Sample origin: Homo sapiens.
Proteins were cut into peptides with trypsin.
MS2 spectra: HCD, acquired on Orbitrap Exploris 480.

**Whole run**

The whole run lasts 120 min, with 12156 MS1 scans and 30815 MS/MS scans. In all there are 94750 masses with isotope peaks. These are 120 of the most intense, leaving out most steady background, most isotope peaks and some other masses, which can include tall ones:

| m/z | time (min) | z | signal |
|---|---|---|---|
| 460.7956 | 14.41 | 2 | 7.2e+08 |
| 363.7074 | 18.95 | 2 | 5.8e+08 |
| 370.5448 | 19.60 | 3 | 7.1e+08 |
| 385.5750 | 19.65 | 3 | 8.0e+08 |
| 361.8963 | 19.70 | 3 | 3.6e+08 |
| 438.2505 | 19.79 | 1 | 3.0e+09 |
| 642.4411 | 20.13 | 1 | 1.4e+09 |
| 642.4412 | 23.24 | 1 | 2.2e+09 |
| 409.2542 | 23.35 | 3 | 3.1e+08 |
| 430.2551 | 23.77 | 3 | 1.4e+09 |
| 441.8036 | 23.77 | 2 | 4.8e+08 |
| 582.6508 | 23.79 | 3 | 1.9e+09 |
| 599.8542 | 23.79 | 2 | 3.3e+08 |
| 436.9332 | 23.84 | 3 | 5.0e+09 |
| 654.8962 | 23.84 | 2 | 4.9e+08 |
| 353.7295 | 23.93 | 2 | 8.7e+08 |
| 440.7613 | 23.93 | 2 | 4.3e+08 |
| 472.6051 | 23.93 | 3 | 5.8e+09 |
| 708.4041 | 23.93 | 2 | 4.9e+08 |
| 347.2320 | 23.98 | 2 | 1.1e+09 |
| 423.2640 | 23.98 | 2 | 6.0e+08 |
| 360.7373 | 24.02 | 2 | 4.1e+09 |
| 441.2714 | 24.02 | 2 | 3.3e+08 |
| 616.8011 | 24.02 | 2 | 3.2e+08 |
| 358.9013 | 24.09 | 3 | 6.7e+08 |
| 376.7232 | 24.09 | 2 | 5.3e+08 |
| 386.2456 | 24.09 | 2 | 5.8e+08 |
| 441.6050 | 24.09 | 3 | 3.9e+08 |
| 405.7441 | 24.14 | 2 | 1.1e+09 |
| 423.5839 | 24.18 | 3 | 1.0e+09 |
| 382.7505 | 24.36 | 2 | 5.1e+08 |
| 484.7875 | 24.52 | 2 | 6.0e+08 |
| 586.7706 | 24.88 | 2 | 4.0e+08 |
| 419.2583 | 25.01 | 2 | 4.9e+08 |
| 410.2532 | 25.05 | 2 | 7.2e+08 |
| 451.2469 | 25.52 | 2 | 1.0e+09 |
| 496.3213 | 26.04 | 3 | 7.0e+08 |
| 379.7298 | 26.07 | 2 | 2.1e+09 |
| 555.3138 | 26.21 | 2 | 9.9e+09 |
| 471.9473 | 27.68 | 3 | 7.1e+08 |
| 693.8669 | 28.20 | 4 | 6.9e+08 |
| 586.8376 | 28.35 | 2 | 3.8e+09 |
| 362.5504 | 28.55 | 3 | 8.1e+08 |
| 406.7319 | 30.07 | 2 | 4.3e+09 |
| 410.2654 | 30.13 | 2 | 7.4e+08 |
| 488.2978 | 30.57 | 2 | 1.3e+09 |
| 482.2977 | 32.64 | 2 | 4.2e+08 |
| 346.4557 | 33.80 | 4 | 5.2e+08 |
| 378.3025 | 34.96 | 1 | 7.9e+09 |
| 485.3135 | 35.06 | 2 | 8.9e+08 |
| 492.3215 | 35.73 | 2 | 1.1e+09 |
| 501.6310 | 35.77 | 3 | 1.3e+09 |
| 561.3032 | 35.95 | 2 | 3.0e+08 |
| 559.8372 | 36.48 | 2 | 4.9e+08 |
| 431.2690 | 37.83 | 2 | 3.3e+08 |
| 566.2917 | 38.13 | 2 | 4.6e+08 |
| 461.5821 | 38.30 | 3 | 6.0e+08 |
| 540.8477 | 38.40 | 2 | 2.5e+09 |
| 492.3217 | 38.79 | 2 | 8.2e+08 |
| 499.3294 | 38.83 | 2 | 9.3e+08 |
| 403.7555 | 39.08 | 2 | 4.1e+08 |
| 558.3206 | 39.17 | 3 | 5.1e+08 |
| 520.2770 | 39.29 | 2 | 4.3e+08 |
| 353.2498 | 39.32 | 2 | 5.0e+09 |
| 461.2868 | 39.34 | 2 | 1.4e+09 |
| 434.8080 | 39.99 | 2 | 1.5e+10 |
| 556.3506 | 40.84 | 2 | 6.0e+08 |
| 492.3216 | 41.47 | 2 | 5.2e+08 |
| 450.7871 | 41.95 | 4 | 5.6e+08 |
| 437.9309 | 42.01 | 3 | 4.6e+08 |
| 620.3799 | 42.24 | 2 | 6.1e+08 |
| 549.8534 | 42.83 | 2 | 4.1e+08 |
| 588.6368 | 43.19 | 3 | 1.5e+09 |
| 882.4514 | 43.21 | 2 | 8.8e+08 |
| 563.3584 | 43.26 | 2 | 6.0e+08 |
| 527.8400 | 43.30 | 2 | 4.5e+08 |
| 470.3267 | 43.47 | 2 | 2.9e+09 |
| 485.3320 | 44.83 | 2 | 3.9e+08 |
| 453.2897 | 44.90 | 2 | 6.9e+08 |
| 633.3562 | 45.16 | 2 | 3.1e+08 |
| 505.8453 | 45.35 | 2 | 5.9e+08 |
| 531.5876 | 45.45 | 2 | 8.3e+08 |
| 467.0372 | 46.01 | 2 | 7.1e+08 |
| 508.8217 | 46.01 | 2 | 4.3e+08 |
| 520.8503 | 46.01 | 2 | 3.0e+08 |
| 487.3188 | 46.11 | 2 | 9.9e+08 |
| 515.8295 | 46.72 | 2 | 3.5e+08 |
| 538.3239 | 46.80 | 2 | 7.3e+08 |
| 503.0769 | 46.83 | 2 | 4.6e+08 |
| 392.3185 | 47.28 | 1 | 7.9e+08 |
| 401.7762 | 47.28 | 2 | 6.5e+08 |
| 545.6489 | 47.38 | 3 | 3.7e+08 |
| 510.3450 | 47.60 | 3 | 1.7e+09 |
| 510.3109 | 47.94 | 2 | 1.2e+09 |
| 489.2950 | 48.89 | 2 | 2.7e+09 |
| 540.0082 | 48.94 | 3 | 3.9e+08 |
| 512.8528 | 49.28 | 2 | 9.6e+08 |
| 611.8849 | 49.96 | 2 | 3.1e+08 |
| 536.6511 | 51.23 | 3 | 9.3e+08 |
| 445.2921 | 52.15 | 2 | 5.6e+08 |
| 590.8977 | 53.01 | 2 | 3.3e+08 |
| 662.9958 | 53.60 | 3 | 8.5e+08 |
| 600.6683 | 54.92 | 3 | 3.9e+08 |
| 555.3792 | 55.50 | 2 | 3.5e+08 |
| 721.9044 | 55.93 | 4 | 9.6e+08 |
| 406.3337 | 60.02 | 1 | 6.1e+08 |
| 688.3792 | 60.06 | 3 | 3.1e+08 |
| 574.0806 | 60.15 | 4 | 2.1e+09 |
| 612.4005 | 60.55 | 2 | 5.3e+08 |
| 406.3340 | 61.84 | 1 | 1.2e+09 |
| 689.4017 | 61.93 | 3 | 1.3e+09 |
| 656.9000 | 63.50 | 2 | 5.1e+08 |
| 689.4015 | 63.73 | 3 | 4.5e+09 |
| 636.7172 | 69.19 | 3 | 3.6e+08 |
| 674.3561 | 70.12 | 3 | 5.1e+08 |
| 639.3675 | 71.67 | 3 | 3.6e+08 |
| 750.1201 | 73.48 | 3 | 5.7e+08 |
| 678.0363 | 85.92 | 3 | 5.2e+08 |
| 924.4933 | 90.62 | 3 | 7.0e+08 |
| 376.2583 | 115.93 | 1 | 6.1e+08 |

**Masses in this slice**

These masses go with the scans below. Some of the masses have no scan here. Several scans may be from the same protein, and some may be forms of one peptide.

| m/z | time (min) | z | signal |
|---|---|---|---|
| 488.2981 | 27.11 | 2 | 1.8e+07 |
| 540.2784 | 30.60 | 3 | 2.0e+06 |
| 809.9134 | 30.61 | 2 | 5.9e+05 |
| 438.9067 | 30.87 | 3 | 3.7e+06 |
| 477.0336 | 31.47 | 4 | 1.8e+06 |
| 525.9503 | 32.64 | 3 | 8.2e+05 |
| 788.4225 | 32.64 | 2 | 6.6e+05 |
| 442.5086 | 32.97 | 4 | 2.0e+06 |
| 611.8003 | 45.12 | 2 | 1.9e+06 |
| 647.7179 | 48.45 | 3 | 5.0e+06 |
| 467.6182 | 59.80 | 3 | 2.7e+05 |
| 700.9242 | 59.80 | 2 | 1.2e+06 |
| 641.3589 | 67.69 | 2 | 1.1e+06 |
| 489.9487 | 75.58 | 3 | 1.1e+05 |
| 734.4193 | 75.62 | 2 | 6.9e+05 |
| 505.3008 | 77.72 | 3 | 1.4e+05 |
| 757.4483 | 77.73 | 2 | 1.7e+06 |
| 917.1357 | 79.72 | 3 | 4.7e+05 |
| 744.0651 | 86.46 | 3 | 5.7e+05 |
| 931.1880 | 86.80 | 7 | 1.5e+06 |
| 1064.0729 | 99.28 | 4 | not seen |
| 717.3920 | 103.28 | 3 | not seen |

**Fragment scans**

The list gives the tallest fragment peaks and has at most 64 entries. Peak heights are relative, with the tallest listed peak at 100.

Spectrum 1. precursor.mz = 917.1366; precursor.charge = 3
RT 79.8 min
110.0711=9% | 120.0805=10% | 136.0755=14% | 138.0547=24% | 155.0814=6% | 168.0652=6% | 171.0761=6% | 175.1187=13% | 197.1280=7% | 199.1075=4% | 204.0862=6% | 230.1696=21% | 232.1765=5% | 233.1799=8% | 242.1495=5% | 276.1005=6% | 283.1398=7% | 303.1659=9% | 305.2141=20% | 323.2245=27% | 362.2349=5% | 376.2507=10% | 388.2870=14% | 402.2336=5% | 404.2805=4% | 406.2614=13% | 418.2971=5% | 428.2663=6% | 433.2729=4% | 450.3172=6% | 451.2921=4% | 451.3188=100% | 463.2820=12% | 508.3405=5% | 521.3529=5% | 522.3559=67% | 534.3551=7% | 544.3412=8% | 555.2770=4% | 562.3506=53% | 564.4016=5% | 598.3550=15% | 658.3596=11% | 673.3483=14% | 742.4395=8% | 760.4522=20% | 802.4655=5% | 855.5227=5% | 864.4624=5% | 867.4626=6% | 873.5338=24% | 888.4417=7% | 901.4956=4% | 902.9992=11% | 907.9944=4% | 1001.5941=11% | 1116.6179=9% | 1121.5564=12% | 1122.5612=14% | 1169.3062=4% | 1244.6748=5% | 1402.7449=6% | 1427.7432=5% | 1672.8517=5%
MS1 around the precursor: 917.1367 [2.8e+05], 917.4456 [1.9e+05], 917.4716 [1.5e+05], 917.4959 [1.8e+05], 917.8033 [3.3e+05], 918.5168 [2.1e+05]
Best candidate: [TMTpro]-ASVPTIQDQASAM[Oxidation]QLSQC[Trioxidation]AK[TMTpro] (90%)
From: Talin-1 (TLN1, Q9Y490)
Fragment annotation:
110.0711=9% <?> | 120.0805=10% <?> | 136.0755=14% <?> | 138.0547=24% <?> | 155.0814=6% <?> | 168.0652=6% <?> | 171.0761=6% <?> | 175.1187=13% <?> | 197.1280=7% <int(VP)> | 199.1075=4% <int(PT)> | 204.0862=6% <?> | 230.1696=21% <?> | 232.1765=5% <?> | 233.1799=8% <?> | 242.1495=5% <int(IQ)> | 276.1005=6% <int(M[Oxidation]Q)> | 283.1398=7% <?> | 303.1659=9% <?> | 305.2141=20% <intact tag> | 323.2245=27% <?> | 362.2349=5% <?> | 376.2507=10% <b1> | 388.2870=14% <?> | 402.2336=5% <?> | 404.2805=4% <?> | 406.2614=13% <?> | 418.2971=5% <?> | 428.2663=6% <?> | 433.2729=4% <?> | 450.3172=6% <?> | 451.2921=4% <?> | 451.3188=100% <y1> | 463.2820=12% <b2> | 508.3405=5% <?> | 521.3529=5% <?> | 522.3559=67% <y2> | 534.3551=7% <a3> | 544.3412=8% <b3-H2O> | 555.2770=4% <int(PTIQD)> | 562.3506=53% <b3> | 564.4016=5% <?> | 598.3550=15% <?> | 658.3596=11% <?> | 673.3483=14% <y3> | 742.4395=8% <b5-H2O> | 760.4522=20% <b5> | 802.4655=5% <?> | 855.5227=5% <b6-H2O> | 864.4624=5% <?> | 867.4626=6% <?> | 873.5338=24% <b6> | 888.4417=7% <y5> | 901.4956=4% <?> | 902.9992=11% <?> | 907.9944=4% <?> | 1001.5941=11% <b7> | 1116.6179=9% <b8> | 1121.5564=12% <?> | 1122.5612=14% <?> | 1169.3062=4% <?> | 1244.6748=5% <b9> | 1402.7449=6% <b11> | 1427.7432=5% <?> | 1672.8517=5% <?>

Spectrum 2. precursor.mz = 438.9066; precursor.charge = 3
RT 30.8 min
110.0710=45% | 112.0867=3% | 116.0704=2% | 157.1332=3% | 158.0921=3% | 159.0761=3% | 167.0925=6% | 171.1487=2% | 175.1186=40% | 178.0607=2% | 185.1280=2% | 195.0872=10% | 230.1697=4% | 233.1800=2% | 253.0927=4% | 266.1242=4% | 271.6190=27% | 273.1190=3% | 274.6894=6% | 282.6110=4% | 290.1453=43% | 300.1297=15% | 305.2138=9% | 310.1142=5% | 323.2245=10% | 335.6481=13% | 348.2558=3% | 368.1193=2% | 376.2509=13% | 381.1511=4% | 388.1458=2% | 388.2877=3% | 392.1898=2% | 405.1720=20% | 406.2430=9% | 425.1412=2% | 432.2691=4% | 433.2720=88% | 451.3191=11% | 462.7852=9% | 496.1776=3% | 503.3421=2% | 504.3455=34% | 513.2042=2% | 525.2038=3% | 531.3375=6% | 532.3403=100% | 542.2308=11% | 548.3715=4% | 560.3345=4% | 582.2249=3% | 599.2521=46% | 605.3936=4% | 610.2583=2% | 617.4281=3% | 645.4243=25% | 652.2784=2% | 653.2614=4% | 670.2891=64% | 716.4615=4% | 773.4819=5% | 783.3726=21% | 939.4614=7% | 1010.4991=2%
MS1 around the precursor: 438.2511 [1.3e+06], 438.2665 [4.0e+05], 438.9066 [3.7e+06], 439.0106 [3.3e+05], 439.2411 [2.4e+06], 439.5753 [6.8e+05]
Best candidate: [TMTpro]-AGVLAGHDN[Deamidated]R (99%)
From: Guanine nucleotide-binding protein G(I)/G(S)/G(T) subunit beta-2 (GNB2, P62879) (or a close relative)
Fragment annotation:
110.0710=45% <immonium H> | 112.0867=3% <immonium R-NH3> | 116.0704=2% <?> | 157.1332=3% <int(LA-CO)> | 158.0921=3% <y1-NH3> | 159.0761=3% <?> | 167.0925=6% <int(GH-CO)> | 171.1487=2% <?> | 175.1186=40% <y1> | 178.0607=2% <?> | 185.1280=2% <int(LA)> | 195.0872=10% <int(GH)> | 230.1697=4% <?> | 233.1800=2% <?> | 253.0927=4% <int(HD)> | 266.1242=4% <int(AGH)> | 271.6190=27% <y4++> | 273.1190=3% <y2-NH3> | 274.6894=6% <?> | 282.6110=4% <?> | 290.1453=43% <y2> | 300.1297=15% <y5++> | 305.2138=9% <intact tag> | 310.1142=5% <int(GHD)> | 323.2245=10% <?> | 335.6481=13% <y6++> | 348.2558=3% <a1> | 368.1193=2% <int(HDN[Deamidated])> | 376.2509=13% <b1> | 381.1511=4% <int(AGHD)> | 388.1458=2% <y3-NH3> | 388.2877=3% <?> | 392.1898=2% <y7++> | 405.1720=20% <y3> | 406.2430=9% <?> | 425.1412=2% <int(GHDN[Deamidated])> | 432.2691=4% <?> | 433.2720=88% <b2> | 451.3191=11% <?> | 462.7852=9% <?> | 496.1776=3% <?> | 503.3421=2% <?> | 504.3455=34% <a3> | 513.2042=2% <?> | 525.2038=3% <y4-NH3> | 531.3375=6% <?> | 532.3403=100% <b3> | 542.2308=11% <y4> | 548.3715=4% <?> | 560.3345=4% <?> | 582.2249=3% <y5-NH3> | 599.2521=46% <y5> | 605.3936=4% <?> | 610.2583=2% <?> | 617.4281=3% <a4> | 645.4243=25% <b4> | 652.2784=2% <y6-H2O> | 653.2614=4% <y6-NH3> | 670.2891=64% <y6> | 716.4615=4% <b5> | 773.4819=5% <b6> | 783.3726=21% <y7> | 939.4614=7% <y9> | 1010.4991=2% <?>

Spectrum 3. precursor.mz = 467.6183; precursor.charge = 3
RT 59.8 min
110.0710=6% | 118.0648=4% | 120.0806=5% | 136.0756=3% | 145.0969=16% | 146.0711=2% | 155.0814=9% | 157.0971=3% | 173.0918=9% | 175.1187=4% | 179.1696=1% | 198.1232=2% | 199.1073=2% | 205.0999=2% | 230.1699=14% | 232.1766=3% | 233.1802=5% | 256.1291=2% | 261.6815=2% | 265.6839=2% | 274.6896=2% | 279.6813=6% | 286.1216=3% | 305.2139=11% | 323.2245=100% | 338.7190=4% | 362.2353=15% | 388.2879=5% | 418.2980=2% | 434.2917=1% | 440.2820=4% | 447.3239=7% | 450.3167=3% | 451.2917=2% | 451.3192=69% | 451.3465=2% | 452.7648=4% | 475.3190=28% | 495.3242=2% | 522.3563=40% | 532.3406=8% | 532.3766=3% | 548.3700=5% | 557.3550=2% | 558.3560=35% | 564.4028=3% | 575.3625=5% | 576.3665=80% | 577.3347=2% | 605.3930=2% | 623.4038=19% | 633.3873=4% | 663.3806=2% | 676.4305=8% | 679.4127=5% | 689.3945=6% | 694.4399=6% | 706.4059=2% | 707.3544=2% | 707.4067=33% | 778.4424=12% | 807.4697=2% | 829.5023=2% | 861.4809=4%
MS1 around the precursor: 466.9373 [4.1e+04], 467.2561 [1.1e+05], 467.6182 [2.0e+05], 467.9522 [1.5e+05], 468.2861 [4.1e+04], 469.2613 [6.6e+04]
Best candidate: [TMTpro]-GITMATAK[TMTpro] (99%)
From: Talin-1 (TLN1, Q9Y490) (or a close relative)
Fragment annotation:
110.0710=6% <?> | 118.0648=4% <?> | 120.0806=5% <?> | 136.0756=3% <?> | 145.0969=16% <int(AT-CO)> | 146.0711=2% <?> | 155.0814=9% <int(AT-H2O)> | 157.0971=3% <?> | 173.0918=9% <int(AT)> | 175.1187=4% <?> | 179.1696=1% <?> | 198.1232=2% <?> | 199.1073=2% <?> | 205.0999=2% <?> | 230.1699=14% <?> | 232.1766=3% <?> | 233.1802=5% <?> | 256.1291=2% <?> | 261.6815=2% <y2++> | 265.6839=2% <?> | 274.6896=2% <?> | 279.6813=6% <?> | 286.1216=3% <?> | 305.2139=11% <intact tag> | 323.2245=100% <?> | 338.7190=4% <y4-H2O++> | 362.2353=15% <b1> | 388.2879=5% <?> | 418.2980=2% <?> | 434.2917=1% <y1-NH3> | 440.2820=4% <?> | 447.3239=7% <a2> | 450.3167=3% <?> | 451.2917=2% <?> | 451.3192=69% <y1> | 451.3465=2% <?> | 452.7648=4% <?> | 475.3190=28% <b2> | 495.3242=2% <?> | 522.3563=40% <y2> | 532.3406=8% <?> | 532.3766=3% <?> | 548.3700=5% <a3> | 557.3550=2% <?> | 558.3560=35% <b3-H2O> | 564.4028=3% <?> | 575.3625=5% <?> | 576.3665=80% <b3> | 577.3347=2% <?> | 605.3930=2% <y3-H2O> | 623.4038=19% <y3> | 633.3873=4% <?> | 663.3806=2% <?> | 676.4305=8% <y4-H2O> | 679.4127=5% <a4> | 689.3945=6% <b4-H2O> | 694.4399=6% <y4> | 706.4059=2% <?> | 707.3544=2% <?> | 707.4067=33% <b4> | 778.4424=12% <b5> | 807.4697=2% <y5-H2O> | 829.5023=2% <?> | 861.4809=4% <b6-H2O>

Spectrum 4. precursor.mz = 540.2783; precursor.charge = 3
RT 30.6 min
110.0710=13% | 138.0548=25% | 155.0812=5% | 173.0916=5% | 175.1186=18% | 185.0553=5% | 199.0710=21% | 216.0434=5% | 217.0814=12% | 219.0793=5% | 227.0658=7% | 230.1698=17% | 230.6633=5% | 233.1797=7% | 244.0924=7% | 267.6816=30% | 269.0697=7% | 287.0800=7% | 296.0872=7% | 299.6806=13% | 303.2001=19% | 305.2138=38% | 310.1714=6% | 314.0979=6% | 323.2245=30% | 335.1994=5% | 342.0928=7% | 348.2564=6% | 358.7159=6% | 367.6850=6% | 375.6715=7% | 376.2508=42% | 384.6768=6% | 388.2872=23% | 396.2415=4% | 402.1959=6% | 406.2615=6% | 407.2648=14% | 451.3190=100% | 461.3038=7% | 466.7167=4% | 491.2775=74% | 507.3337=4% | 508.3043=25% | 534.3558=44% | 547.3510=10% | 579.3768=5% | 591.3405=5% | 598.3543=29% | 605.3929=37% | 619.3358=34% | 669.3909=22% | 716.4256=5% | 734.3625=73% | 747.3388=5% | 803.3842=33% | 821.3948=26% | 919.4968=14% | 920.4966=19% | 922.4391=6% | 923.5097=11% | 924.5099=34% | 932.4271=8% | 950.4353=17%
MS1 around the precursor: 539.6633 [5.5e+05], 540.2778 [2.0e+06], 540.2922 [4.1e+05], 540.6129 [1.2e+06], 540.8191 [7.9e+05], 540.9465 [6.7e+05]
Best candidate: [TMTpro]-ADQDSEAM[Oxidation]K[TMTpro] (99%)
From: Talin-1 (TLN1, Q9Y490)
Fragment annotation:
110.0710=13% <?> | 138.0548=25% <?> | 155.0812=5% <?> | 173.0916=5% <?> | 175.1186=18% <?> | 185.0553=5% <?> | 199.0710=21% <int(SE-H2O)> | 216.0434=5% <?> | 217.0814=12% <int(SE)> | 219.0793=5% <int(AM[Oxidation])> | 227.0658=7% <?> | 230.1698=17% <?> | 230.6633=5% <?> | 233.1797=7% <?> | 244.0924=7% <int(DQ)> | 267.6816=30% <y2-CH4SO++> | 269.0697=7% <?> | 287.0800=7% <?> | 296.0872=7% <?> | 299.6806=13% <y2++> | 303.2001=19% <y3-CH4SO++> | 305.2138=38% <intact tag> | 310.1714=6% <?> | 314.0979=6% <?> | 323.2245=30% <?> | 335.1994=5% <y3++> | 342.0928=7% <?> | 348.2564=6% <a1> | 358.7159=6% <?> | 367.6850=6% <?> | 375.6715=7% <?> | 376.2508=42% <b1> | 384.6768=6% <?> | 388.2872=23% <?> | 396.2415=4% <?> | 402.1959=6% <?> | 406.2615=6% <?> | 407.2648=14% <?> | 451.3190=100% <y1> | 461.3038=7% <?> | 466.7167=4% <?> | 491.2775=74% <b2> | 507.3337=4% <?> | 508.3043=25% <?> | 534.3558=44% <y2-CH4SO> | 547.3510=10% <?> | 579.3768=5% <?> | 591.3405=5% <a3> | 598.3543=29% <y2> | 605.3929=37% <y3-CH4SO> | 619.3358=34% <b3> | 669.3909=22% <y3> | 716.4256=5% <?> | 734.3625=73% <b4> | 747.3388=5% <?> | 803.3842=33% <b5-H2O> | 821.3948=26% <b5> | 919.4968=14% <?> | 920.4966=19% <?> | 922.4391=6% <a6> | 923.5097=11% <?> | 924.5099=34% <?> | 932.4271=8% <b6-H2O> | 950.4353=17% <b6>

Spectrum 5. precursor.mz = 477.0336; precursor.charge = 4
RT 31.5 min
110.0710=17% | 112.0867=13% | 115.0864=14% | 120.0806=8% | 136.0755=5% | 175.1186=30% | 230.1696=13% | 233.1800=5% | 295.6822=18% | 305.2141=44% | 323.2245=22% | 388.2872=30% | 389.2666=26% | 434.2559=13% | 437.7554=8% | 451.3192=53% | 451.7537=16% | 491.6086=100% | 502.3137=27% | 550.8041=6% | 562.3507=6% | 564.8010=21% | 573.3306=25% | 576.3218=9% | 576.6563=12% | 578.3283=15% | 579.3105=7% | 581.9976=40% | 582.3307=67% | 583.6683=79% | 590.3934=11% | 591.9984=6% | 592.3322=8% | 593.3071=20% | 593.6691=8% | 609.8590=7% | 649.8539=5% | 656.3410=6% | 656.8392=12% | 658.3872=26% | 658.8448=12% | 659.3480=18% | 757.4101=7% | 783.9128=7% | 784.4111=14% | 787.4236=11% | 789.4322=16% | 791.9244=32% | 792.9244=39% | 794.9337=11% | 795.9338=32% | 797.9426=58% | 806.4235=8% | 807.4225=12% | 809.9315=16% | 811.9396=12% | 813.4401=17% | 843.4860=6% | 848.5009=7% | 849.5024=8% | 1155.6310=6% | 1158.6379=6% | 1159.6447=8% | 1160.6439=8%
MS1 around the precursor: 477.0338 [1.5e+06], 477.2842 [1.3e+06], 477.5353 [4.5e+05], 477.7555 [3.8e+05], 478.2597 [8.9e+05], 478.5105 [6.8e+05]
Best candidate: [TMTpro]-ERPSQPEGLRK[TMTpro] (99%)
From: Eukaryotic translation initiation factor 4 gamma 1 (EIF4G1, Q04637)
Fragment annotation:
110.0710=17% <?> | 112.0867=13% <immonium R-NH3> | 115.0864=14% <?> | 120.0806=8% <?> | 136.0755=5% <?> | 175.1186=30% <?> | 230.1696=13% <?> | 233.1800=5% <?> | 295.6822=18% <b2++> | 305.2141=44% <intact tag> | 323.2245=22% <?> | 388.2872=30% <?> | 389.2666=26% <y4++> | 434.2559=13% <b1> | 437.7554=8% <?> | 451.3192=53% <y1> | 451.7537=16% <b5++> | 491.6086=100% <?> | 502.3137=27% <y6++> | 550.8041=6% <?> | 562.3507=6% <?> | 564.8010=21% <b7++> | 573.3306=25% <b2-NH3> | 576.3218=9% <?> | 576.6563=12% <?> | 578.3283=15% <?> | 579.3105=7% <?> | 581.9976=40% <?> | 582.3307=67% <?> | 583.6683=79% <?> | 590.3934=11% <y2-NH3> | 591.9984=6% <?> | 592.3322=8% <?> | 593.3071=20% <b8++> | 593.6691=8% <?> | 609.8590=7% <y8++> | 649.8539=5% <b9++> | 656.3410=6% <?> | 656.8392=12% <?> | 658.3872=26% <y9++> | 658.8448=12% <?> | 659.3480=18% <?> | 757.4101=7% <b4-NH3> | 783.9128=7% <?> | 784.4111=14% <?> | 787.4236=11% <?> | 789.4322=16% <?> | 791.9244=32% <?> | 792.9244=39% <?> | 794.9337=11% <?> | 795.9338=32% <?> | 797.9426=58% <?> | 806.4235=8% <?> | 807.4225=12% <?> | 809.9315=16% <?> | 811.9396=12% <?> | 813.4401=17% <?> | 843.4860=6% <?> | 848.5009=7% <?> | 849.5024=8% <?> | 1155.6310=6% <?> | 1158.6379=6% <?> | 1159.6447=8% <?> | 1160.6439=8% <?>

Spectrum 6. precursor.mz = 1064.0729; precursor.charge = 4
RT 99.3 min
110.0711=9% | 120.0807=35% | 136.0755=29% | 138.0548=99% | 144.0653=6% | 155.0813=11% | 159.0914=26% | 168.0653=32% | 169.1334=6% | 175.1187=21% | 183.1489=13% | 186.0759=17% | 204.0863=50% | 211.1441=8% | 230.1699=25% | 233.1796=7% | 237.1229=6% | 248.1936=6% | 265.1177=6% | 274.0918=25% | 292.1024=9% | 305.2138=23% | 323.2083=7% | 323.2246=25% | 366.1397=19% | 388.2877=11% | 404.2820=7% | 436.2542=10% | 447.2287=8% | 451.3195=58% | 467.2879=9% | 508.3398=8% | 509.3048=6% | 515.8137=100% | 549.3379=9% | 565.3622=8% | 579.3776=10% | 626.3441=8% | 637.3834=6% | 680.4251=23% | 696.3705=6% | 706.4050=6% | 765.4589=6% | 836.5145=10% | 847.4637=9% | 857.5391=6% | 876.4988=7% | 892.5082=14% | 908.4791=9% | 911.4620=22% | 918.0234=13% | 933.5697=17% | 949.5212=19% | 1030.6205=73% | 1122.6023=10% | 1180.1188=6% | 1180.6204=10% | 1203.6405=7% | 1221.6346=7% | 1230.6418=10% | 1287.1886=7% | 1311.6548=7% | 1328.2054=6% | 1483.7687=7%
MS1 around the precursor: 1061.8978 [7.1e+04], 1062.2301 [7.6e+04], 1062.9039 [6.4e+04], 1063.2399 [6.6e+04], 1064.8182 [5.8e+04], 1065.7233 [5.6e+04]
Best candidate: [TMTpro]-MIM[Oxidation]TNPIATGK[TMTpro]DPTFDTITYEWAPPGVTQK[TMTpro] via the M+1 peak (90%)
From: LIM and cysteine-rich domains protein 1 (LMCD1, Q9NZU5)
Fragment annotation:
110.0711=9% <?> | 120.0807=35% <immonium F> | 136.0755=29% <immonium Y> | 138.0548=99% <?> | 144.0653=6% <?> | 155.0813=11% <int(PG)> | 159.0914=26% <immonium W> | 168.0653=32% <?> | 169.1334=6% <?> | 175.1187=21% <?> | 183.1489=13% <int(PI-CO)> | 186.0759=17% <?> | 204.0863=50% <?> | 211.1441=8% <int(PI)> | 230.1699=25% <?> | 233.1796=7% <?> | 237.1229=6% <int(TY-CO)> | 248.1936=6% <?> | 265.1177=6% <int(TY)> | 274.0918=25% <?> | 292.1024=9% <?> | 305.2138=23% <intact tag> | 323.2083=7% <?> | 323.2246=25% <?> | 366.1397=19% <?> | 388.2877=11% <?> | 404.2820=7% <?> | 436.2542=10% <b1> | 447.2287=8% <?> | 451.3195=58% <y1> | 467.2879=9% <y6++> | 508.3398=8% <?> | 509.3048=6% <?> | 515.8137=100% <y7++> | 549.3379=9% <b2> | 565.3622=8% <?> | 579.3776=10% <y2> | 626.3441=8% <?> | 637.3834=6% <?> | 680.4251=23% <y3> | 696.3705=6% <b3> | 706.4050=6% <int(TGK[TMTpro]D)> | 765.4589=6% <?> | 836.5145=10% <y5> | 847.4637=9% <b5-CH4SO> | 857.5391=6% <?> | 876.4988=7% <?> | 892.5082=14% <?> | 908.4791=9% <?> | 911.4620=22% <b5> | 918.0234=13% <?> | 933.5697=17% <y6> | 949.5212=19% <b12++> | 1030.6205=73% <y7> | 1122.6023=10% <?> | 1180.1188=6% <?> | 1180.6204=10% <?> | 1203.6405=7% <?> | 1221.6346=7% <b17-NH3++> | 1230.6418=10% <?> | 1287.1886=7% <?> | 1311.6548=7% <?> | 1328.2054=6% <b19-H2O++> | 1483.7687=7% <?>

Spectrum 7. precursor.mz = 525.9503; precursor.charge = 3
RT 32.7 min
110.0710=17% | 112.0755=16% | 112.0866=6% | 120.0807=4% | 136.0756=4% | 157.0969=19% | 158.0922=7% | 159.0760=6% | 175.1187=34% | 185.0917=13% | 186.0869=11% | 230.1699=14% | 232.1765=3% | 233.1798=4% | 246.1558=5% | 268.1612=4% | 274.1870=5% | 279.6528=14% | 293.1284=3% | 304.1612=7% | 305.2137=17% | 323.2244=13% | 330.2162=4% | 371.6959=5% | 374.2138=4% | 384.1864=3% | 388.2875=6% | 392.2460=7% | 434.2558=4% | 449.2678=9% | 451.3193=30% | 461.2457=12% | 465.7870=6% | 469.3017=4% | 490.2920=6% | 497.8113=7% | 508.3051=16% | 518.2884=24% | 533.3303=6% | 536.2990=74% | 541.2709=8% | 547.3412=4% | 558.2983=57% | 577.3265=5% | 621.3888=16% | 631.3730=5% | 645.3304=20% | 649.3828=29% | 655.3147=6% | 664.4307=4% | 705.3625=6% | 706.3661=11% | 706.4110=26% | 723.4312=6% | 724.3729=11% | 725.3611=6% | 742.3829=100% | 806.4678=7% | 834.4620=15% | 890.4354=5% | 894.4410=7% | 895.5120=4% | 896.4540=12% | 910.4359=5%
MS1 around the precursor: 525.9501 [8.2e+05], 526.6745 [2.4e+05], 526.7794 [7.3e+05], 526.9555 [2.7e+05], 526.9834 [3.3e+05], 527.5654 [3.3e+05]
Best candidate: [TMTpro]-SGSLGQPSPSAQR (99%)
From: Tensin-1 (TNS1, Q9HBL0)
Fragment annotation:
110.0710=17% <?> | 112.0755=16% <?> | 112.0866=6% <immonium R-NH3> | 120.0807=4% <?> | 136.0756=4% <?> | 157.0969=19% <int(PS-CO)> | 158.0922=7% <y1-NH3> | 159.0760=6% <int(SA)> | 175.1187=34% <y1> | 185.0917=13% <int(PS)> | 186.0869=11% <int(GQ)> | 230.1699=14% <?> | 232.1765=3% <?> | 233.1798=4% <?> | 246.1558=5% <?> | 268.1612=4% <?> | 274.1870=5% <?> | 279.6528=14% <y5++> | 293.1284=3% <?> | 304.1612=7% <?> | 305.2137=17% <intact tag> | 323.2244=13% <?> | 330.2162=4% <?> | 371.6959=5% <y7++> | 374.2138=4% <y3> | 384.1864=3% <int(PSAQ)> | 388.2875=6% <?> | 392.2460=7% <b1> | 434.2558=4% <?> | 449.2678=9% <b2> | 451.3193=30% <?> | 461.2457=12% <y4> | 465.7870=6% <?> | 469.3017=4% <?> | 490.2920=6% <?> | 497.8113=7% <?> | 508.3051=16% <a3> | 518.2884=24% <b3-H2O> | 533.3303=6% <?> | 536.2990=74% <b3> | 541.2709=8% <y5-NH3> | 547.3412=4% <?> | 558.2983=57% <y5> | 577.3265=5% <?> | 621.3888=16% <a4> | 631.3730=5% <b4-H2O> | 645.3304=20% <y6> | 649.3828=29% <b4> | 655.3147=6% <?> | 664.4307=4% <?> | 705.3625=6% <?> | 706.3661=11% <?> | 706.4110=26% <b5> | 723.4312=6% <?> | 724.3729=11% <y7-H2O> | 725.3611=6% <y7-NH3> | 742.3829=100% <y7> | 806.4678=7% <a6> | 834.4620=15% <b6> | 890.4354=5% <?> | 894.4410=7% <?> | 895.5120=4% <?> | 896.4540=12% <?> | 910.4359=5% <y9-NH3>

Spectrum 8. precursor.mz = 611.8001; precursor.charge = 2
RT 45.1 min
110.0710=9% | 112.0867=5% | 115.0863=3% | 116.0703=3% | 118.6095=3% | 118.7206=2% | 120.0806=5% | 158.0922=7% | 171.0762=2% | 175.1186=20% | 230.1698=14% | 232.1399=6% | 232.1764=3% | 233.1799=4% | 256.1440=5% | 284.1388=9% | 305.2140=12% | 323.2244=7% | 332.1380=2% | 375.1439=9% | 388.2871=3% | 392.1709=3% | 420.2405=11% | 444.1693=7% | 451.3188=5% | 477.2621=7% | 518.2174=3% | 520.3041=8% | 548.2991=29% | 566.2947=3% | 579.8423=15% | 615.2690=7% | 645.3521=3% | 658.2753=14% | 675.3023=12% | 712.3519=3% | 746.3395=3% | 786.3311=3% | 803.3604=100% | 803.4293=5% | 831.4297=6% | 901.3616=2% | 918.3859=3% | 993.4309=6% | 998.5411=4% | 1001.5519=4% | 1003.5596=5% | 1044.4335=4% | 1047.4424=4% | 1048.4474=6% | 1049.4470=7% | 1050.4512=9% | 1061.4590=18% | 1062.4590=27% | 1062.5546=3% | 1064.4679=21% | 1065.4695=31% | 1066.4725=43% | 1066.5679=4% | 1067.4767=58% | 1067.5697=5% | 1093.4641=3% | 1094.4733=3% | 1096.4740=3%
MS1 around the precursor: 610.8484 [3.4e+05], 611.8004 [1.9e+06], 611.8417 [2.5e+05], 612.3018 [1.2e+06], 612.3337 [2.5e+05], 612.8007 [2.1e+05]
Best candidate: [TMTpro]-DGAPWC[Carbamidomethyl]GR (99%)
From: LIM and cysteine-rich domains protein 1 (LMCD1, Q9NZU5)
Fragment annotation:
110.0710=9% <?> | 112.0867=5% <immonium R-NH3> | 115.0863=3% <?> | 116.0703=3% <?> | 118.6095=3% <?> | 118.7206=2% <?> | 120.0806=5% <?> | 158.0922=7% <y1-NH3> | 171.0762=2% <?> | 175.1186=20% <y1> | 230.1698=14% <?> | 232.1399=6% <y2> | 232.1764=3% <?> | 233.1799=4% <?> | 256.1440=5% <?> | 284.1388=9% <?> | 305.2140=12% <intact tag> | 323.2244=7% <?> | 332.1380=2% <?> | 375.1439=9% <y3-NH3> | 388.2871=3% <?> | 392.1709=3% <y3> | 420.2405=11% <b1> | 444.1693=7% <int(PWC[Carbamidomethyl])> | 451.3188=5% <?> | 477.2621=7% <b2> | 518.2174=3% <?> | 520.3041=8% <a3> | 548.2991=29% <b3> | 566.2947=3% <?> | 579.8423=15% <?> | 615.2690=7% <?> | 645.3521=3% <b4> | 658.2753=14% <y5-NH3> | 675.3023=12% <y5> | 712.3519=3% <?> | 746.3395=3% <y6> | 786.3311=3% <y7-NH3> | 803.3604=100% <y7> | 803.4293=5% <?> | 831.4297=6% <b5> | 901.3616=2% <?> | 918.3859=3% <?> | 993.4309=6% <?> | 998.5411=4% <?> | 1001.5519=4% <?> | 1003.5596=5% <?> | 1044.4335=4% <?> | 1047.4424=4% <?> | 1048.4474=6% <?> | 1049.4470=7% <?> | 1050.4512=9% <?> | 1061.4590=18% <?> | 1062.4590=27% <?> | 1062.5546=3% <?> | 1064.4679=21% <?> | 1065.4695=31% <?> | 1066.4725=43% <?> | 1066.5679=4% <?> | 1067.4767=58% <?> | 1067.5697=5% <?> | 1093.4641=3% <?> | 1094.4733=3% <?> | 1096.4740=3% <?>

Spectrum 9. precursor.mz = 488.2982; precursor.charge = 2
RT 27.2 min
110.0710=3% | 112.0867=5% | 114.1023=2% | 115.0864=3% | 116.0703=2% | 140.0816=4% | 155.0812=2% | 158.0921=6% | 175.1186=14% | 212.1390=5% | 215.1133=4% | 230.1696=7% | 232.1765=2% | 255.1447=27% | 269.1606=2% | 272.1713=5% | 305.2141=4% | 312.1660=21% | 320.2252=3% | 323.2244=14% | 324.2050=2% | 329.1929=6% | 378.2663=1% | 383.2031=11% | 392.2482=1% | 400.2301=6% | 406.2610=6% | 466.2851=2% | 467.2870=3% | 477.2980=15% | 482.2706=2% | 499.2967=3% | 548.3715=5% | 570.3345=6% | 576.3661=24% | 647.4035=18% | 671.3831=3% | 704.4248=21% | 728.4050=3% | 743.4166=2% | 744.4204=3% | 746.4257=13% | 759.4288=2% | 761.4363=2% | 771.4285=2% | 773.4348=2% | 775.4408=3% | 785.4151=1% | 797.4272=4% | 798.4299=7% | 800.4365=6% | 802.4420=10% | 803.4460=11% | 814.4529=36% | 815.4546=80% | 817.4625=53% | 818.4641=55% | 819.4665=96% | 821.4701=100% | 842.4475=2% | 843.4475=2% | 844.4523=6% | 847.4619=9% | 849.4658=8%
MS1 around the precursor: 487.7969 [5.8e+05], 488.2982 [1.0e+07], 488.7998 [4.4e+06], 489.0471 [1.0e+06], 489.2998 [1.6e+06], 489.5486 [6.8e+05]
Best candidate: [TMTpro]-TAVAGPR (99%)
From: Tensin-1 (TNS1, Q9HBL0)
Fragment annotation:
110.0710=3% <?> | 112.0867=5% <immonium R-NH3> | 114.1023=2% <?> | 115.0864=3% <?> | 116.0703=2% <?> | 140.0816=4% <?> | 155.0812=2% <?> | 158.0921=6% <y1-NH3> | 175.1186=14% <y1> | 212.1390=5% <?> | 215.1133=4% <?> | 230.1696=7% <?> | 232.1765=2% <?> | 255.1447=27% <y2-NH3> | 269.1606=2% <?> | 272.1713=5% <y2> | 305.2141=4% <intact tag> | 312.1660=21% <y3-NH3> | 320.2252=3% <?> | 323.2244=14% <?> | 324.2050=2% <?> | 329.1929=6% <y3> | 378.2663=1% <a1> | 383.2031=11% <y4-NH3> | 392.2482=1% <?> | 400.2301=6% <y4> | 406.2610=6% <b1> | 466.2851=2% <?> | 467.2870=3% <?> | 477.2980=15% <b2> | 482.2706=2% <y5-NH3> | 499.2967=3% <y5> | 548.3715=5% <a3> | 570.3345=6% <y6> | 576.3661=24% <b3> | 647.4035=18% <b4> | 671.3831=3% <?> | 704.4248=21% <b5> | 728.4050=3% <?> | 743.4166=2% <?> | 744.4204=3% <?> | 746.4257=13% <?> | 759.4288=2% <?> | 761.4363=2% <?> | 771.4285=2% <?> | 773.4348=2% <?> | 775.4408=3% <?> | 785.4151=1% <?> | 797.4272=4% <?> | 798.4299=7% <?> | 800.4365=6% <?> | 802.4420=10% <?> | 803.4460=11% <?> | 814.4529=36% <?> | 815.4546=80% <?> | 817.4625=53% <?> | 818.4641=55% <?> | 819.4665=96% <?> | 821.4701=100% <?> | 842.4475=2% <?> | 843.4475=2% <?> | 844.4523=6% <?> | 847.4619=9% <?> | 849.4658=8% <?>

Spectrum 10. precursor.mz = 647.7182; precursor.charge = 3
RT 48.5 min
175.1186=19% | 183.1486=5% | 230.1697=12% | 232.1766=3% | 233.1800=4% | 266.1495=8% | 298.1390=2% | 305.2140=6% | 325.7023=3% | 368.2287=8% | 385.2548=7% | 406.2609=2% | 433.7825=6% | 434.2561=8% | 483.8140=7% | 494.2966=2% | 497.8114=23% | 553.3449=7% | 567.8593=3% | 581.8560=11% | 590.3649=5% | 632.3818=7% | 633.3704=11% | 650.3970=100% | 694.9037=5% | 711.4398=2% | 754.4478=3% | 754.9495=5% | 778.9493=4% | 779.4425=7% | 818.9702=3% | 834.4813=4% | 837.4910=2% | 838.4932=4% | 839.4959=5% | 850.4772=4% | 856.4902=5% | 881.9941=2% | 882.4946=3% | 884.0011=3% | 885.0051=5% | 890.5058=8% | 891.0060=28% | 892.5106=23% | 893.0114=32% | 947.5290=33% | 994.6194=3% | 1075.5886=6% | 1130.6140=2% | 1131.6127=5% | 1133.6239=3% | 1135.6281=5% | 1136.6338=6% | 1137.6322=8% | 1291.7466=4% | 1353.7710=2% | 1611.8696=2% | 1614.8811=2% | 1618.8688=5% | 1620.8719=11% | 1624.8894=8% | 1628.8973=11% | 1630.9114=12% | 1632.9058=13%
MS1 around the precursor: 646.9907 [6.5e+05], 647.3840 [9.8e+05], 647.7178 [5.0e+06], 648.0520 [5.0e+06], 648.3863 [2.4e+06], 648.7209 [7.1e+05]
Best candidate: [TMTpro]-EK[TMTpro]QPAEPPAPLR (99%)
From: Tensin-1 (TNS1, Q9HBL0)
Fragment annotation:
175.1186=19% <y1> | 183.1486=5% <?> | 230.1697=12% <?> | 232.1766=3% <?> | 233.1800=4% <?> | 266.1495=8% <int(PPA)> | 298.1390=2% <int(PAE)> | 305.2140=6% <intact tag> | 325.7023=3% <y6++> | 368.2287=8% <y3-NH3> | 385.2548=7% <y3> | 406.2609=2% <a1> | 433.7825=6% <b2++> | 434.2561=8% <b1> | 483.8140=7% <?> | 494.2966=2% <?> | 497.8114=23% <b3++> | 553.3449=7% <y5> | 567.8593=3% <?> | 581.8560=11% <b5++> | 590.3649=5% <?> | 632.3818=7% <?> | 633.3704=11% <y6-NH3> | 650.3970=100% <y6> | 694.9037=5% <b7++> | 711.4398=2% <?> | 754.4478=3% <y11++> | 754.9495=5% <y11++ isotope> | 778.9493=4% <b9++> | 779.4425=7% <y7> | 818.9702=3% <?> | 834.4813=4% <?> | 837.4910=2% <?> | 838.4932=4% <?> | 839.4959=5% <?> | 850.4772=4% <y8> | 856.4902=5% <?> | 881.9941=2% <?> | 882.4946=3% <?> | 884.0011=3% <?> | 885.0051=5% <?> | 890.5058=8% <?> | 891.0060=28% <?> | 892.5106=23% <?> | 893.0114=32% <?> | 947.5290=33% <y9> | 994.6194=3% <b3> | 1075.5886=6% <y10> | 1130.6140=2% <?> | 1131.6127=5% <?> | 1133.6239=3% <?> | 1135.6281=5% <?> | 1136.6338=6% <?> | 1137.6322=8% <?> | 1291.7466=4% <b6> | 1353.7710=2% <?> | 1611.8696=2% <?> | 1614.8811=2% <?> | 1618.8688=5% <?> | 1620.8719=11% <?> | 1624.8894=8% <?> | 1628.8973=11% <?> | 1630.9114=12% <?> | 1632.9058=13% <?>

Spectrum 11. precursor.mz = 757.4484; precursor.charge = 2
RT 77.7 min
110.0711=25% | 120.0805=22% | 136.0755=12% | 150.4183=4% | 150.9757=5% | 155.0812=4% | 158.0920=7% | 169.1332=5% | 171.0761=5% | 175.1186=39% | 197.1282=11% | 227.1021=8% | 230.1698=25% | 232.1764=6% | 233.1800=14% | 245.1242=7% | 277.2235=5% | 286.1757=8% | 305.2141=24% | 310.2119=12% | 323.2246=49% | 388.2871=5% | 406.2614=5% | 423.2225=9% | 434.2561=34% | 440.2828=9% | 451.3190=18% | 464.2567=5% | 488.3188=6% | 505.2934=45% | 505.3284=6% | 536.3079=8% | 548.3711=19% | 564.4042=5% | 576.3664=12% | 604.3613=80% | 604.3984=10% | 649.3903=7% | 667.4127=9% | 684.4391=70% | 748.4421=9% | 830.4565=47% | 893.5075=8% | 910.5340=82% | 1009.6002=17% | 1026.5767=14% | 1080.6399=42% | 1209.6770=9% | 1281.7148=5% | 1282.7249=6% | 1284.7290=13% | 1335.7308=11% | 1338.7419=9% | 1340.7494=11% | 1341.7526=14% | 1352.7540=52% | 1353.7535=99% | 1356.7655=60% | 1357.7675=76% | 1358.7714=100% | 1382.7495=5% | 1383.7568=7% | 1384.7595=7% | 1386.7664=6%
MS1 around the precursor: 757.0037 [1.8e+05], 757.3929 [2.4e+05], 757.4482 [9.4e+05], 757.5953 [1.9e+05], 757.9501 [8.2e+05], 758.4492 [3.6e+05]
Best candidate: [TMTpro]-EAVPEPVLLSR (99%)
From: Transforming growth factor beta-1 proprotein (TGFB1, P01137)
Fragment annotation:
110.0711=25% <?> | 120.0805=22% <?> | 136.0755=12% <?> | 150.4183=4% <?> | 150.9757=5% <?> | 155.0812=4% <?> | 158.0920=7% <y1-NH3> | 169.1332=5% <?> | 171.0761=5% <?> | 175.1186=39% <y1> | 197.1282=11% <?> | 227.1021=8% <?> | 230.1698=25% <?> | 232.1764=6% <?> | 233.1800=14% <?> | 245.1242=7% <y2-NH3> | 277.2235=5% <?> | 286.1757=8% <?> | 305.2141=24% <intact tag> | 310.2119=12% <int(PVL)> | 323.2246=49% <?> | 388.2871=5% <?> | 406.2614=5% <a1> | 423.2225=9% <int(VPEP)> | 434.2561=34% <b1> | 440.2828=9% <?> | 451.3190=18% <?> | 464.2567=5% <?> | 488.3188=6% <y4> | 505.2934=45% <b2> | 505.3284=6% <?> | 536.3079=8% <int(PEPVL)> | 548.3711=19% <?> | 564.4042=5% <?> | 576.3664=12% <a3> | 604.3613=80% <b3> | 604.3984=10% <?> | 649.3903=7% <int(PEPVLL)> | 667.4127=9% <y6-NH3> | 684.4391=70% <y6> | 748.4421=9% <precursor-H2O++> | 830.4565=47% <b5> | 893.5075=8% <y8-NH3> | 910.5340=82% <y8> | 1009.6002=17% <y9> | 1026.5767=14% <b7> | 1080.6399=42% <y10> | 1209.6770=9% <?> | 1281.7148=5% <?> | 1282.7249=6% <?> | 1284.7290=13% <?> | 1335.7308=11% <?> | 1338.7419=9% <?> | 1340.7494=11% <?> | 1341.7526=14% <?> | 1352.7540=52% <?> | 1353.7535=99% <?> | 1356.7655=60% <?> | 1357.7675=76% <?> | 1358.7714=100% <?> | 1382.7495=5% <?> | 1383.7568=7% <?> | 1384.7595=7% <?> | 1386.7664=6% <?>

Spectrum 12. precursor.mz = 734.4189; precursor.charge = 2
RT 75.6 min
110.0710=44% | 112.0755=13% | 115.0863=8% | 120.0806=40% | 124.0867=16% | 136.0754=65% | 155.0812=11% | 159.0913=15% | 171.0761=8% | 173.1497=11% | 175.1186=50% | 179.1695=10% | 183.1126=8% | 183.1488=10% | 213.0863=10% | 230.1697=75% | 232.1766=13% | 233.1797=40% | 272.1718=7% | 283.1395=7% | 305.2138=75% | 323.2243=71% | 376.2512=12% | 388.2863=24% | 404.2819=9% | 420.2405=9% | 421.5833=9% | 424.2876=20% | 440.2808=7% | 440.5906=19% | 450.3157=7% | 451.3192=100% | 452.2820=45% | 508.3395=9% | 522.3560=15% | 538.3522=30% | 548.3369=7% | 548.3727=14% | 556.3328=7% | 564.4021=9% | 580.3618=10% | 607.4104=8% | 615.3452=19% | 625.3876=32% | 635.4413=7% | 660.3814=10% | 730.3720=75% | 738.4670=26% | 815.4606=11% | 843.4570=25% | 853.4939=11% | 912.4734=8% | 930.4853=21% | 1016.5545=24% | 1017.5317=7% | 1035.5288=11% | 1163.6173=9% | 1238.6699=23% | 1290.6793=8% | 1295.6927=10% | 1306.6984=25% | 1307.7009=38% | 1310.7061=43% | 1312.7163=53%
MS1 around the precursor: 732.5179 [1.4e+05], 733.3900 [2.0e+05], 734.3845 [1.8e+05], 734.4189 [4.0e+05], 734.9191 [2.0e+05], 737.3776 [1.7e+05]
Best candidate: [TMTpro]-FYDLSSK[TMTpro] (99%)
From: 26S proteasome non-ATPase regulatory subunit 13 (PSMD13, Q9UNM6)
Fragment annotation:
110.0710=44% <?> | 112.0755=13% <?> | 115.0863=8% <?> | 120.0806=40% <immonium F> | 124.0867=16% <?> | 136.0754=65% <immonium Y> | 155.0812=11% <?> | 159.0913=15% <?> | 171.0761=8% <?> | 173.1497=11% <?> | 175.1186=50% <?> | 179.1695=10% <?> | 183.1126=8% <?> | 183.1488=10% <?> | 213.0863=10% <?> | 230.1697=75% <?> | 232.1766=13% <?> | 233.1797=40% <?> | 272.1718=7% <?> | 283.1395=7% <?> | 305.2138=75% <intact tag> | 323.2243=71% <?> | 376.2512=12% <?> | 388.2863=24% <?> | 404.2819=9% <?> | 420.2405=9% <?> | 421.5833=9% <?> | 424.2876=20% <a1> | 440.2808=7% <?> | 440.5906=19% <?> | 450.3157=7% <?> | 451.3192=100% <y1> | 452.2820=45% <b1> | 508.3395=9% <?> | 522.3560=15% <?> | 538.3522=30% <y2> | 548.3369=7% <?> | 548.3727=14% <?> | 556.3328=7% <?> | 564.4021=9% <?> | 580.3618=10% <?> | 607.4104=8% <?> | 615.3452=19% <b2> | 625.3876=32% <y3> | 635.4413=7% <?> | 660.3814=10% <?> | 730.3720=75% <b3> | 738.4670=26% <y4> | 815.4606=11% <a4> | 843.4570=25% <b4> | 853.4939=11% <y5> | 912.4734=8% <b5-H2O> | 930.4853=21% <b5> | 1016.5545=24% <y6> | 1017.5317=7% <?> | 1035.5288=11% <?> | 1163.6173=9% <?> | 1238.6699=23% <?> | 1290.6793=8% <?> | 1295.6927=10% <?> | 1306.6984=25% <?> | 1307.7009=38% <?> | 1310.7061=43% <?> | 1312.7163=53% <?>

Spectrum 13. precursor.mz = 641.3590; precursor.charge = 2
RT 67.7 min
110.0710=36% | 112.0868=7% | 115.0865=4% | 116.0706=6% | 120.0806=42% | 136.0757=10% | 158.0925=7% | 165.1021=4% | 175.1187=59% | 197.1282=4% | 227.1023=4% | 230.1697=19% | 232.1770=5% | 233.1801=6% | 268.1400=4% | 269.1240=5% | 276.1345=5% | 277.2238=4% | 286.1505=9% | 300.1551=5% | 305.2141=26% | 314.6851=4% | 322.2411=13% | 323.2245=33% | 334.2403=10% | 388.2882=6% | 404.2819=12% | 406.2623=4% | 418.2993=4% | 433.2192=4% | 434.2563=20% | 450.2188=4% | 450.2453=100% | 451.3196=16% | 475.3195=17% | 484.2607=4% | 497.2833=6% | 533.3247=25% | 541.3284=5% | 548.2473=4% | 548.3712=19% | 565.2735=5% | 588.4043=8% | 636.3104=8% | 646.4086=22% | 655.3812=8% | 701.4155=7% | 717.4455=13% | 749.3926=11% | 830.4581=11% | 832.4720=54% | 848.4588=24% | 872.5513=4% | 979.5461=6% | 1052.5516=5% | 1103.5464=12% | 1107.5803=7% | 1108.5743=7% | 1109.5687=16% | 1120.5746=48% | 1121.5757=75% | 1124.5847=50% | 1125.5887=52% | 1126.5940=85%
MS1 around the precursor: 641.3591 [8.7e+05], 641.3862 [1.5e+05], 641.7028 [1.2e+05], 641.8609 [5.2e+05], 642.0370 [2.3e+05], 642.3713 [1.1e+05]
Best candidate: [TMTpro]-EVLADFQR (99%)
From: Cartilage-associated protein (CRTAP, O75718)
Fragment annotation:
110.0710=36% <?> | 112.0868=7% <immonium R-NH3> | 115.0865=4% <?> | 116.0706=6% <?> | 120.0806=42% <immonium F> | 136.0757=10% <?> | 158.0925=7% <y1-NH3> | 165.1021=4% <?> | 175.1187=59% <y1> | 197.1282=4% <?> | 227.1023=4% <?> | 230.1697=19% <?> | 232.1770=5% <?> | 233.1801=6% <?> | 268.1400=4% <?> | 269.1240=5% <?> | 276.1345=5% <?> | 277.2238=4% <?> | 286.1505=9% <y2-NH3> | 300.1551=5% <int(LAD)> | 305.2141=26% <intact tag> | 314.6851=4% <?> | 322.2411=13% <?> | 323.2245=33% <?> | 334.2403=10% <?> | 388.2882=6% <?> | 404.2819=12% <?> | 406.2623=4% <a1> | 418.2993=4% <?> | 433.2192=4% <y3-NH3> | 434.2563=20% <b1> | 450.2188=4% <?> | 450.2453=100% <y3> | 451.3196=16% <?> | 475.3195=17% <?> | 484.2607=4% <?> | 497.2833=6% <?> | 533.3247=25% <b2> | 541.3284=5% <?> | 548.2473=4% <y4-NH3> | 548.3712=19% <?> | 565.2735=5% <y4> | 588.4043=8% <?> | 636.3104=8% <y5> | 646.4086=22% <b3> | 655.3812=8% <?> | 701.4155=7% <?> | 717.4455=13% <b4> | 749.3926=11% <y6> | 830.4581=11% <y7-H2O> | 832.4720=54% <b5> | 848.4588=24% <y7> | 872.5513=4% <?> | 979.5461=6% <b6> | 1052.5516=5% <?> | 1103.5464=12% <?> | 1107.5803=7% <?> | 1108.5743=7% <?> | 1109.5687=16% <?> | 1120.5746=48% <?> | 1121.5757=75% <?> | 1124.5847=50% <?> | 1125.5887=52% <?> | 1126.5940=85% <?>

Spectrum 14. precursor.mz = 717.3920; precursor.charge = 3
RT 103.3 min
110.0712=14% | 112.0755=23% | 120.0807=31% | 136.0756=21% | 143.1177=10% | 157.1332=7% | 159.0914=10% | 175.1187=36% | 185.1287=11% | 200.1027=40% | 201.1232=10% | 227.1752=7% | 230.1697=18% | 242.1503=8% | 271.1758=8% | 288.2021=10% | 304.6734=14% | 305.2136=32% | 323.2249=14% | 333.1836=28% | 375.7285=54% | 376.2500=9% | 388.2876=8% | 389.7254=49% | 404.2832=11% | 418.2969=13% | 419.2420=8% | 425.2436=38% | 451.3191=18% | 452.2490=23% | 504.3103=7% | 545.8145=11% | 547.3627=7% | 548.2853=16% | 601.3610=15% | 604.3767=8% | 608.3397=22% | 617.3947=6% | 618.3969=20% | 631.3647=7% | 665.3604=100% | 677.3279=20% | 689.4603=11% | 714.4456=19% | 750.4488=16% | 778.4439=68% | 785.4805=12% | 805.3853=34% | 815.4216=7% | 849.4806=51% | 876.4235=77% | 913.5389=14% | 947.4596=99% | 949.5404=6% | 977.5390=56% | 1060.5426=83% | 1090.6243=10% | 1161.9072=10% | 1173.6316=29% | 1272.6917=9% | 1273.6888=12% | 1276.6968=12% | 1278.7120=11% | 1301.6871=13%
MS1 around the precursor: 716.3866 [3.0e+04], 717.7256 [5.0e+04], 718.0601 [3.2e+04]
Best candidate: [TMTpro]-M[Oxidation]VGGIAQIIAAQEEMLR (99%)
From: Talin-1 (TLN1, Q9Y490)
Fragment annotation:
110.0712=14% <?> | 112.0755=23% <?> | 120.0807=31% <?> | 136.0756=21% <?> | 143.1177=10% <?> | 157.1332=7% <int(IA-CO)> | 159.0914=10% <?> | 175.1187=36% <y1> | 185.1287=11% <int(IA)> | 200.1027=40% <int(AQ)> | 201.1232=10% <?> | 227.1752=7% <int(II)> | 230.1697=18% <?> | 242.1503=8% <int(QI)> | 271.1758=8% <y2-NH3> | 288.2021=10% <y2> | 304.6734=14% <?> | 305.2136=32% <intact tag> | 323.2249=14% <?> | 333.1836=28% <?> | 375.7285=54% <?> | 376.2500=9% <?> | 388.2876=8% <?> | 389.7254=49% <?> | 404.2832=11% <?> | 418.2969=13% <?> | 419.2420=8% <y3> | 425.2436=38% <?> | 451.3191=18% <?> | 452.2490=23% <b1> | 504.3103=7% <?> | 545.8145=11% <?> | 547.3627=7% <?> | 548.2853=16% <y4> | 601.3610=15% <b4-CH4SO> | 604.3767=8% <?> | 608.3397=22% <b3> | 617.3947=6% <?> | 618.3969=20% <?> | 631.3647=7% <?> | 665.3604=100% <b4> | 677.3279=20% <y5> | 689.4603=11% <?> | 714.4456=19% <b5-CH4SO> | 750.4488=16% <a5> | 778.4439=68% <b5> | 785.4805=12% <b6-CH4SO> | 805.3853=34% <y6> | 815.4216=7% <?> | 849.4806=51% <b6> | 876.4235=77% <y7> | 913.5389=14% <b7-CH4SO> | 947.4596=99% <y8> | 949.5404=6% <a7> | 977.5390=56% <b7> | 1060.5426=83% <y9> | 1090.6243=10% <b8> | 1161.9072=10% <?> | 1173.6316=29% <y10> | 1272.6917=9% <?> | 1273.6888=12% <?> | 1276.6968=12% <?> | 1278.7120=11% <?> | 1301.6871=13% <y11>

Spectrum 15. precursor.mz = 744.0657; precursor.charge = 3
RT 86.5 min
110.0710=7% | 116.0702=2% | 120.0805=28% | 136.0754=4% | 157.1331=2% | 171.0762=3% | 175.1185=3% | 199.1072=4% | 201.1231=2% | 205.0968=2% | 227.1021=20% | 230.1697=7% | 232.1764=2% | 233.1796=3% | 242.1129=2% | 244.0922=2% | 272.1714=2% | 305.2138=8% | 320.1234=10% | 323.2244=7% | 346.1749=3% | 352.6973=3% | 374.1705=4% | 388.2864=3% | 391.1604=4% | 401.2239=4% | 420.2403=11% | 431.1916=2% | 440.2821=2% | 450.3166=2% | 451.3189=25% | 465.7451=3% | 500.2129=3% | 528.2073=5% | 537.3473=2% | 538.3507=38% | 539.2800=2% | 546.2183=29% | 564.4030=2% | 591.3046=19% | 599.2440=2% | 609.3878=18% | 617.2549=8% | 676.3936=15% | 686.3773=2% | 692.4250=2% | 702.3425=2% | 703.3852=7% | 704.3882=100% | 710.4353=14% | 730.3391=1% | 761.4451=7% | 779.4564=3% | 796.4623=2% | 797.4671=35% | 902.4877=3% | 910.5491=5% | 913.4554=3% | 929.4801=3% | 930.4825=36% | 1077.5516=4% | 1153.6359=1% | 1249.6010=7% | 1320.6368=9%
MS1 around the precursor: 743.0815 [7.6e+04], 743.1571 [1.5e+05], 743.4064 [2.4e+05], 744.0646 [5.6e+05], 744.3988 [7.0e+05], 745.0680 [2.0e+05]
Best candidate: [TMTpro]-N[Deamidated]GNLPEFGDAISTASK[TMTpro] (98%)
From: Talin-1 (TLN1, Q9Y490)
Fragment annotation:
110.0710=7% <?> | 116.0702=2% <?> | 120.0805=28% <immonium F> | 136.0754=4% <?> | 157.1331=2% <?> | 171.0762=3% <?> | 175.1185=3% <?> | 199.1072=4% <int(PE-CO)> | 201.1231=2% <int(IS)> | 205.0968=2% <int(FG)> | 227.1021=20% <int(PE)> | 230.1697=7% <?> | 232.1764=2% <?> | 233.1796=3% <?> | 242.1129=2% <?> | 244.0922=2% <int(GDA)> | 272.1714=2% <?> | 305.2138=8% <intact tag> | 320.1234=10% <int(FGD)> | 323.2244=7% <?> | 346.1749=3% <?> | 352.6973=3% <?> | 374.1705=4% <int(PEF)> | 388.2864=3% <?> | 391.1604=4% <int(FGDA)> | 401.2239=4% <?> | 420.2403=11% <b1> | 431.1916=2% <int(PEFG)> | 440.2821=2% <?> | 450.3166=2% <?> | 451.3189=25% <y1> | 465.7451=3% <?> | 500.2129=3% <?> | 528.2073=5% <?> | 537.3473=2% <?> | 538.3507=38% <y2> | 539.2800=2% <?> | 546.2183=29% <int(PEFGD)> | 564.4030=2% <?> | 591.3046=19% <b3> | 599.2440=2% <?> | 609.3878=18% <y3> | 617.2549=8% <int(PEFGDA)> | 676.3936=15% <a4> | 686.3773=2% <b4-H2O> | 692.4250=2% <y4-H2O> | 702.3425=2% <?> | 703.3852=7% <?> | 704.3882=100% <b4> | 710.4353=14% <y4> | 730.3391=1% <?> | 761.4451=7% <?> | 779.4564=3% <y5-H2O> | 796.4623=2% <?> | 797.4671=35% <y5> | 902.4877=3% <a6> | 910.5491=5% <y6> | 913.4554=3% <b6-NH3> | 929.4801=3% <?> | 930.4825=36% <b6> | 1077.5516=4% <b7> | 1153.6359=1% <y9> | 1249.6010=7% <b9> | 1320.6368=9% <b10>

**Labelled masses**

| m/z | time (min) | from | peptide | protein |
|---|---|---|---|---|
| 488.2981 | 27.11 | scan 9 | [TMTpro]-TAVAGPR | TNS1 |
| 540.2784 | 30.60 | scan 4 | [TMTpro]-ADQDSEAM[Oxidation]K[TMTpro] | TLN1 |
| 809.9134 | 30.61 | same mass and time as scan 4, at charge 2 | [TMTpro]-ADQDSEAM[Oxidation]K[TMTpro] | TLN1 |
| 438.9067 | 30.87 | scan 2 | [TMTpro]-AGVLAGHDN[Deamidated]R | GNB2 (or a close relative) |
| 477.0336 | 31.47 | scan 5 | [TMTpro]-ERPSQPEGLRK[TMTpro] | EIF4G1 |
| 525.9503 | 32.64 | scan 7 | [TMTpro]-SGSLGQPSPSAQR | TNS1 |
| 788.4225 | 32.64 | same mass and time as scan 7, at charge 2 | [TMTpro]-SGSLGQPSPSAQR | TNS1 |
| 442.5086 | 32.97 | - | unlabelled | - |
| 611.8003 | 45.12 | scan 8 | [TMTpro]-DGAPWC[Carbamidomethyl]GR | LMCD1 |
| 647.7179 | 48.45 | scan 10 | [TMTpro]-EK[TMTpro]QPAEPPAPLR | TNS1 |
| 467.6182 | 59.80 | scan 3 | [TMTpro]-GITMATAK[TMTpro] | TLN1 (or a close relative) |
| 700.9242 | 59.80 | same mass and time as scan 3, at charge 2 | [TMTpro]-GITMATAK[TMTpro] | TLN1 (or a close relative) |
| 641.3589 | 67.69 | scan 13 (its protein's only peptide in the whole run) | [TMTpro]-EVLADFQR | CRTAP (rests on one peptide) |
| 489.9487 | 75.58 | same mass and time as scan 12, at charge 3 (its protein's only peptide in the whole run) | [TMTpro]-FYDLSSK[TMTpro] | PSMD13 (rests on one peptide) |
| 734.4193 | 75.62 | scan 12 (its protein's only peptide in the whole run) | [TMTpro]-FYDLSSK[TMTpro] | PSMD13 (rests on one peptide) |
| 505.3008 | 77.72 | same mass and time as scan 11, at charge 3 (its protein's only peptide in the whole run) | [TMTpro]-EAVPEPVLLSR | TGFB1 (rests on one peptide) |
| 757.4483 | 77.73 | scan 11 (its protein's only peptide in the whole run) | [TMTpro]-EAVPEPVLLSR | TGFB1 (rests on one peptide) |
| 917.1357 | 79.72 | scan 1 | [TMTpro]-ASVPTIQDQASAM[Oxidation]QLSQC[Trioxidation]AK[TMTpro] | TLN1 |
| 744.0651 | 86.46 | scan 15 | [TMTpro]-N[Deamidated]GNLPEFGDAISTASK[TMTpro] | TLN1 |
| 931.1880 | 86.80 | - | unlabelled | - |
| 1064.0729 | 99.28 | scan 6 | [TMTpro]-MIM[Oxidation]TNPIATGK[TMTpro]DPTFDTITYEWAPPGVTQK[TMTpro] via the M+1 peak | LMCD1 |
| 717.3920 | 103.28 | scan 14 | [TMTpro]-M[Oxidation]VGGIAQIIAAQEEMLR | TLN1 |

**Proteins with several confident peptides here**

- Scans 1, 3, 4, 14 and 15: 5 peptides of Talin-1 (TLN1, Q9Y490). These scans cover residues 1006-1025, 1416-1431, 2181-2188, 2446-2454 and 2494-2510 of its 2541 residues. 1 of the peptides could also come from a close relative.
- Scans 6 and 8: 2 peptides of LIM and cysteine-rich domains protein 1 (LMCD1, Q9NZU5). These scans cover residues 99-128 and 291-298 of its 365 residues.
- Scans 7, 9 and 10: 3 peptides of Tensin-1 (TNS1, Q9HBL0). These scans cover residues 1008-1019, 1136-1142 and 1221-1233 of its 1839 residues.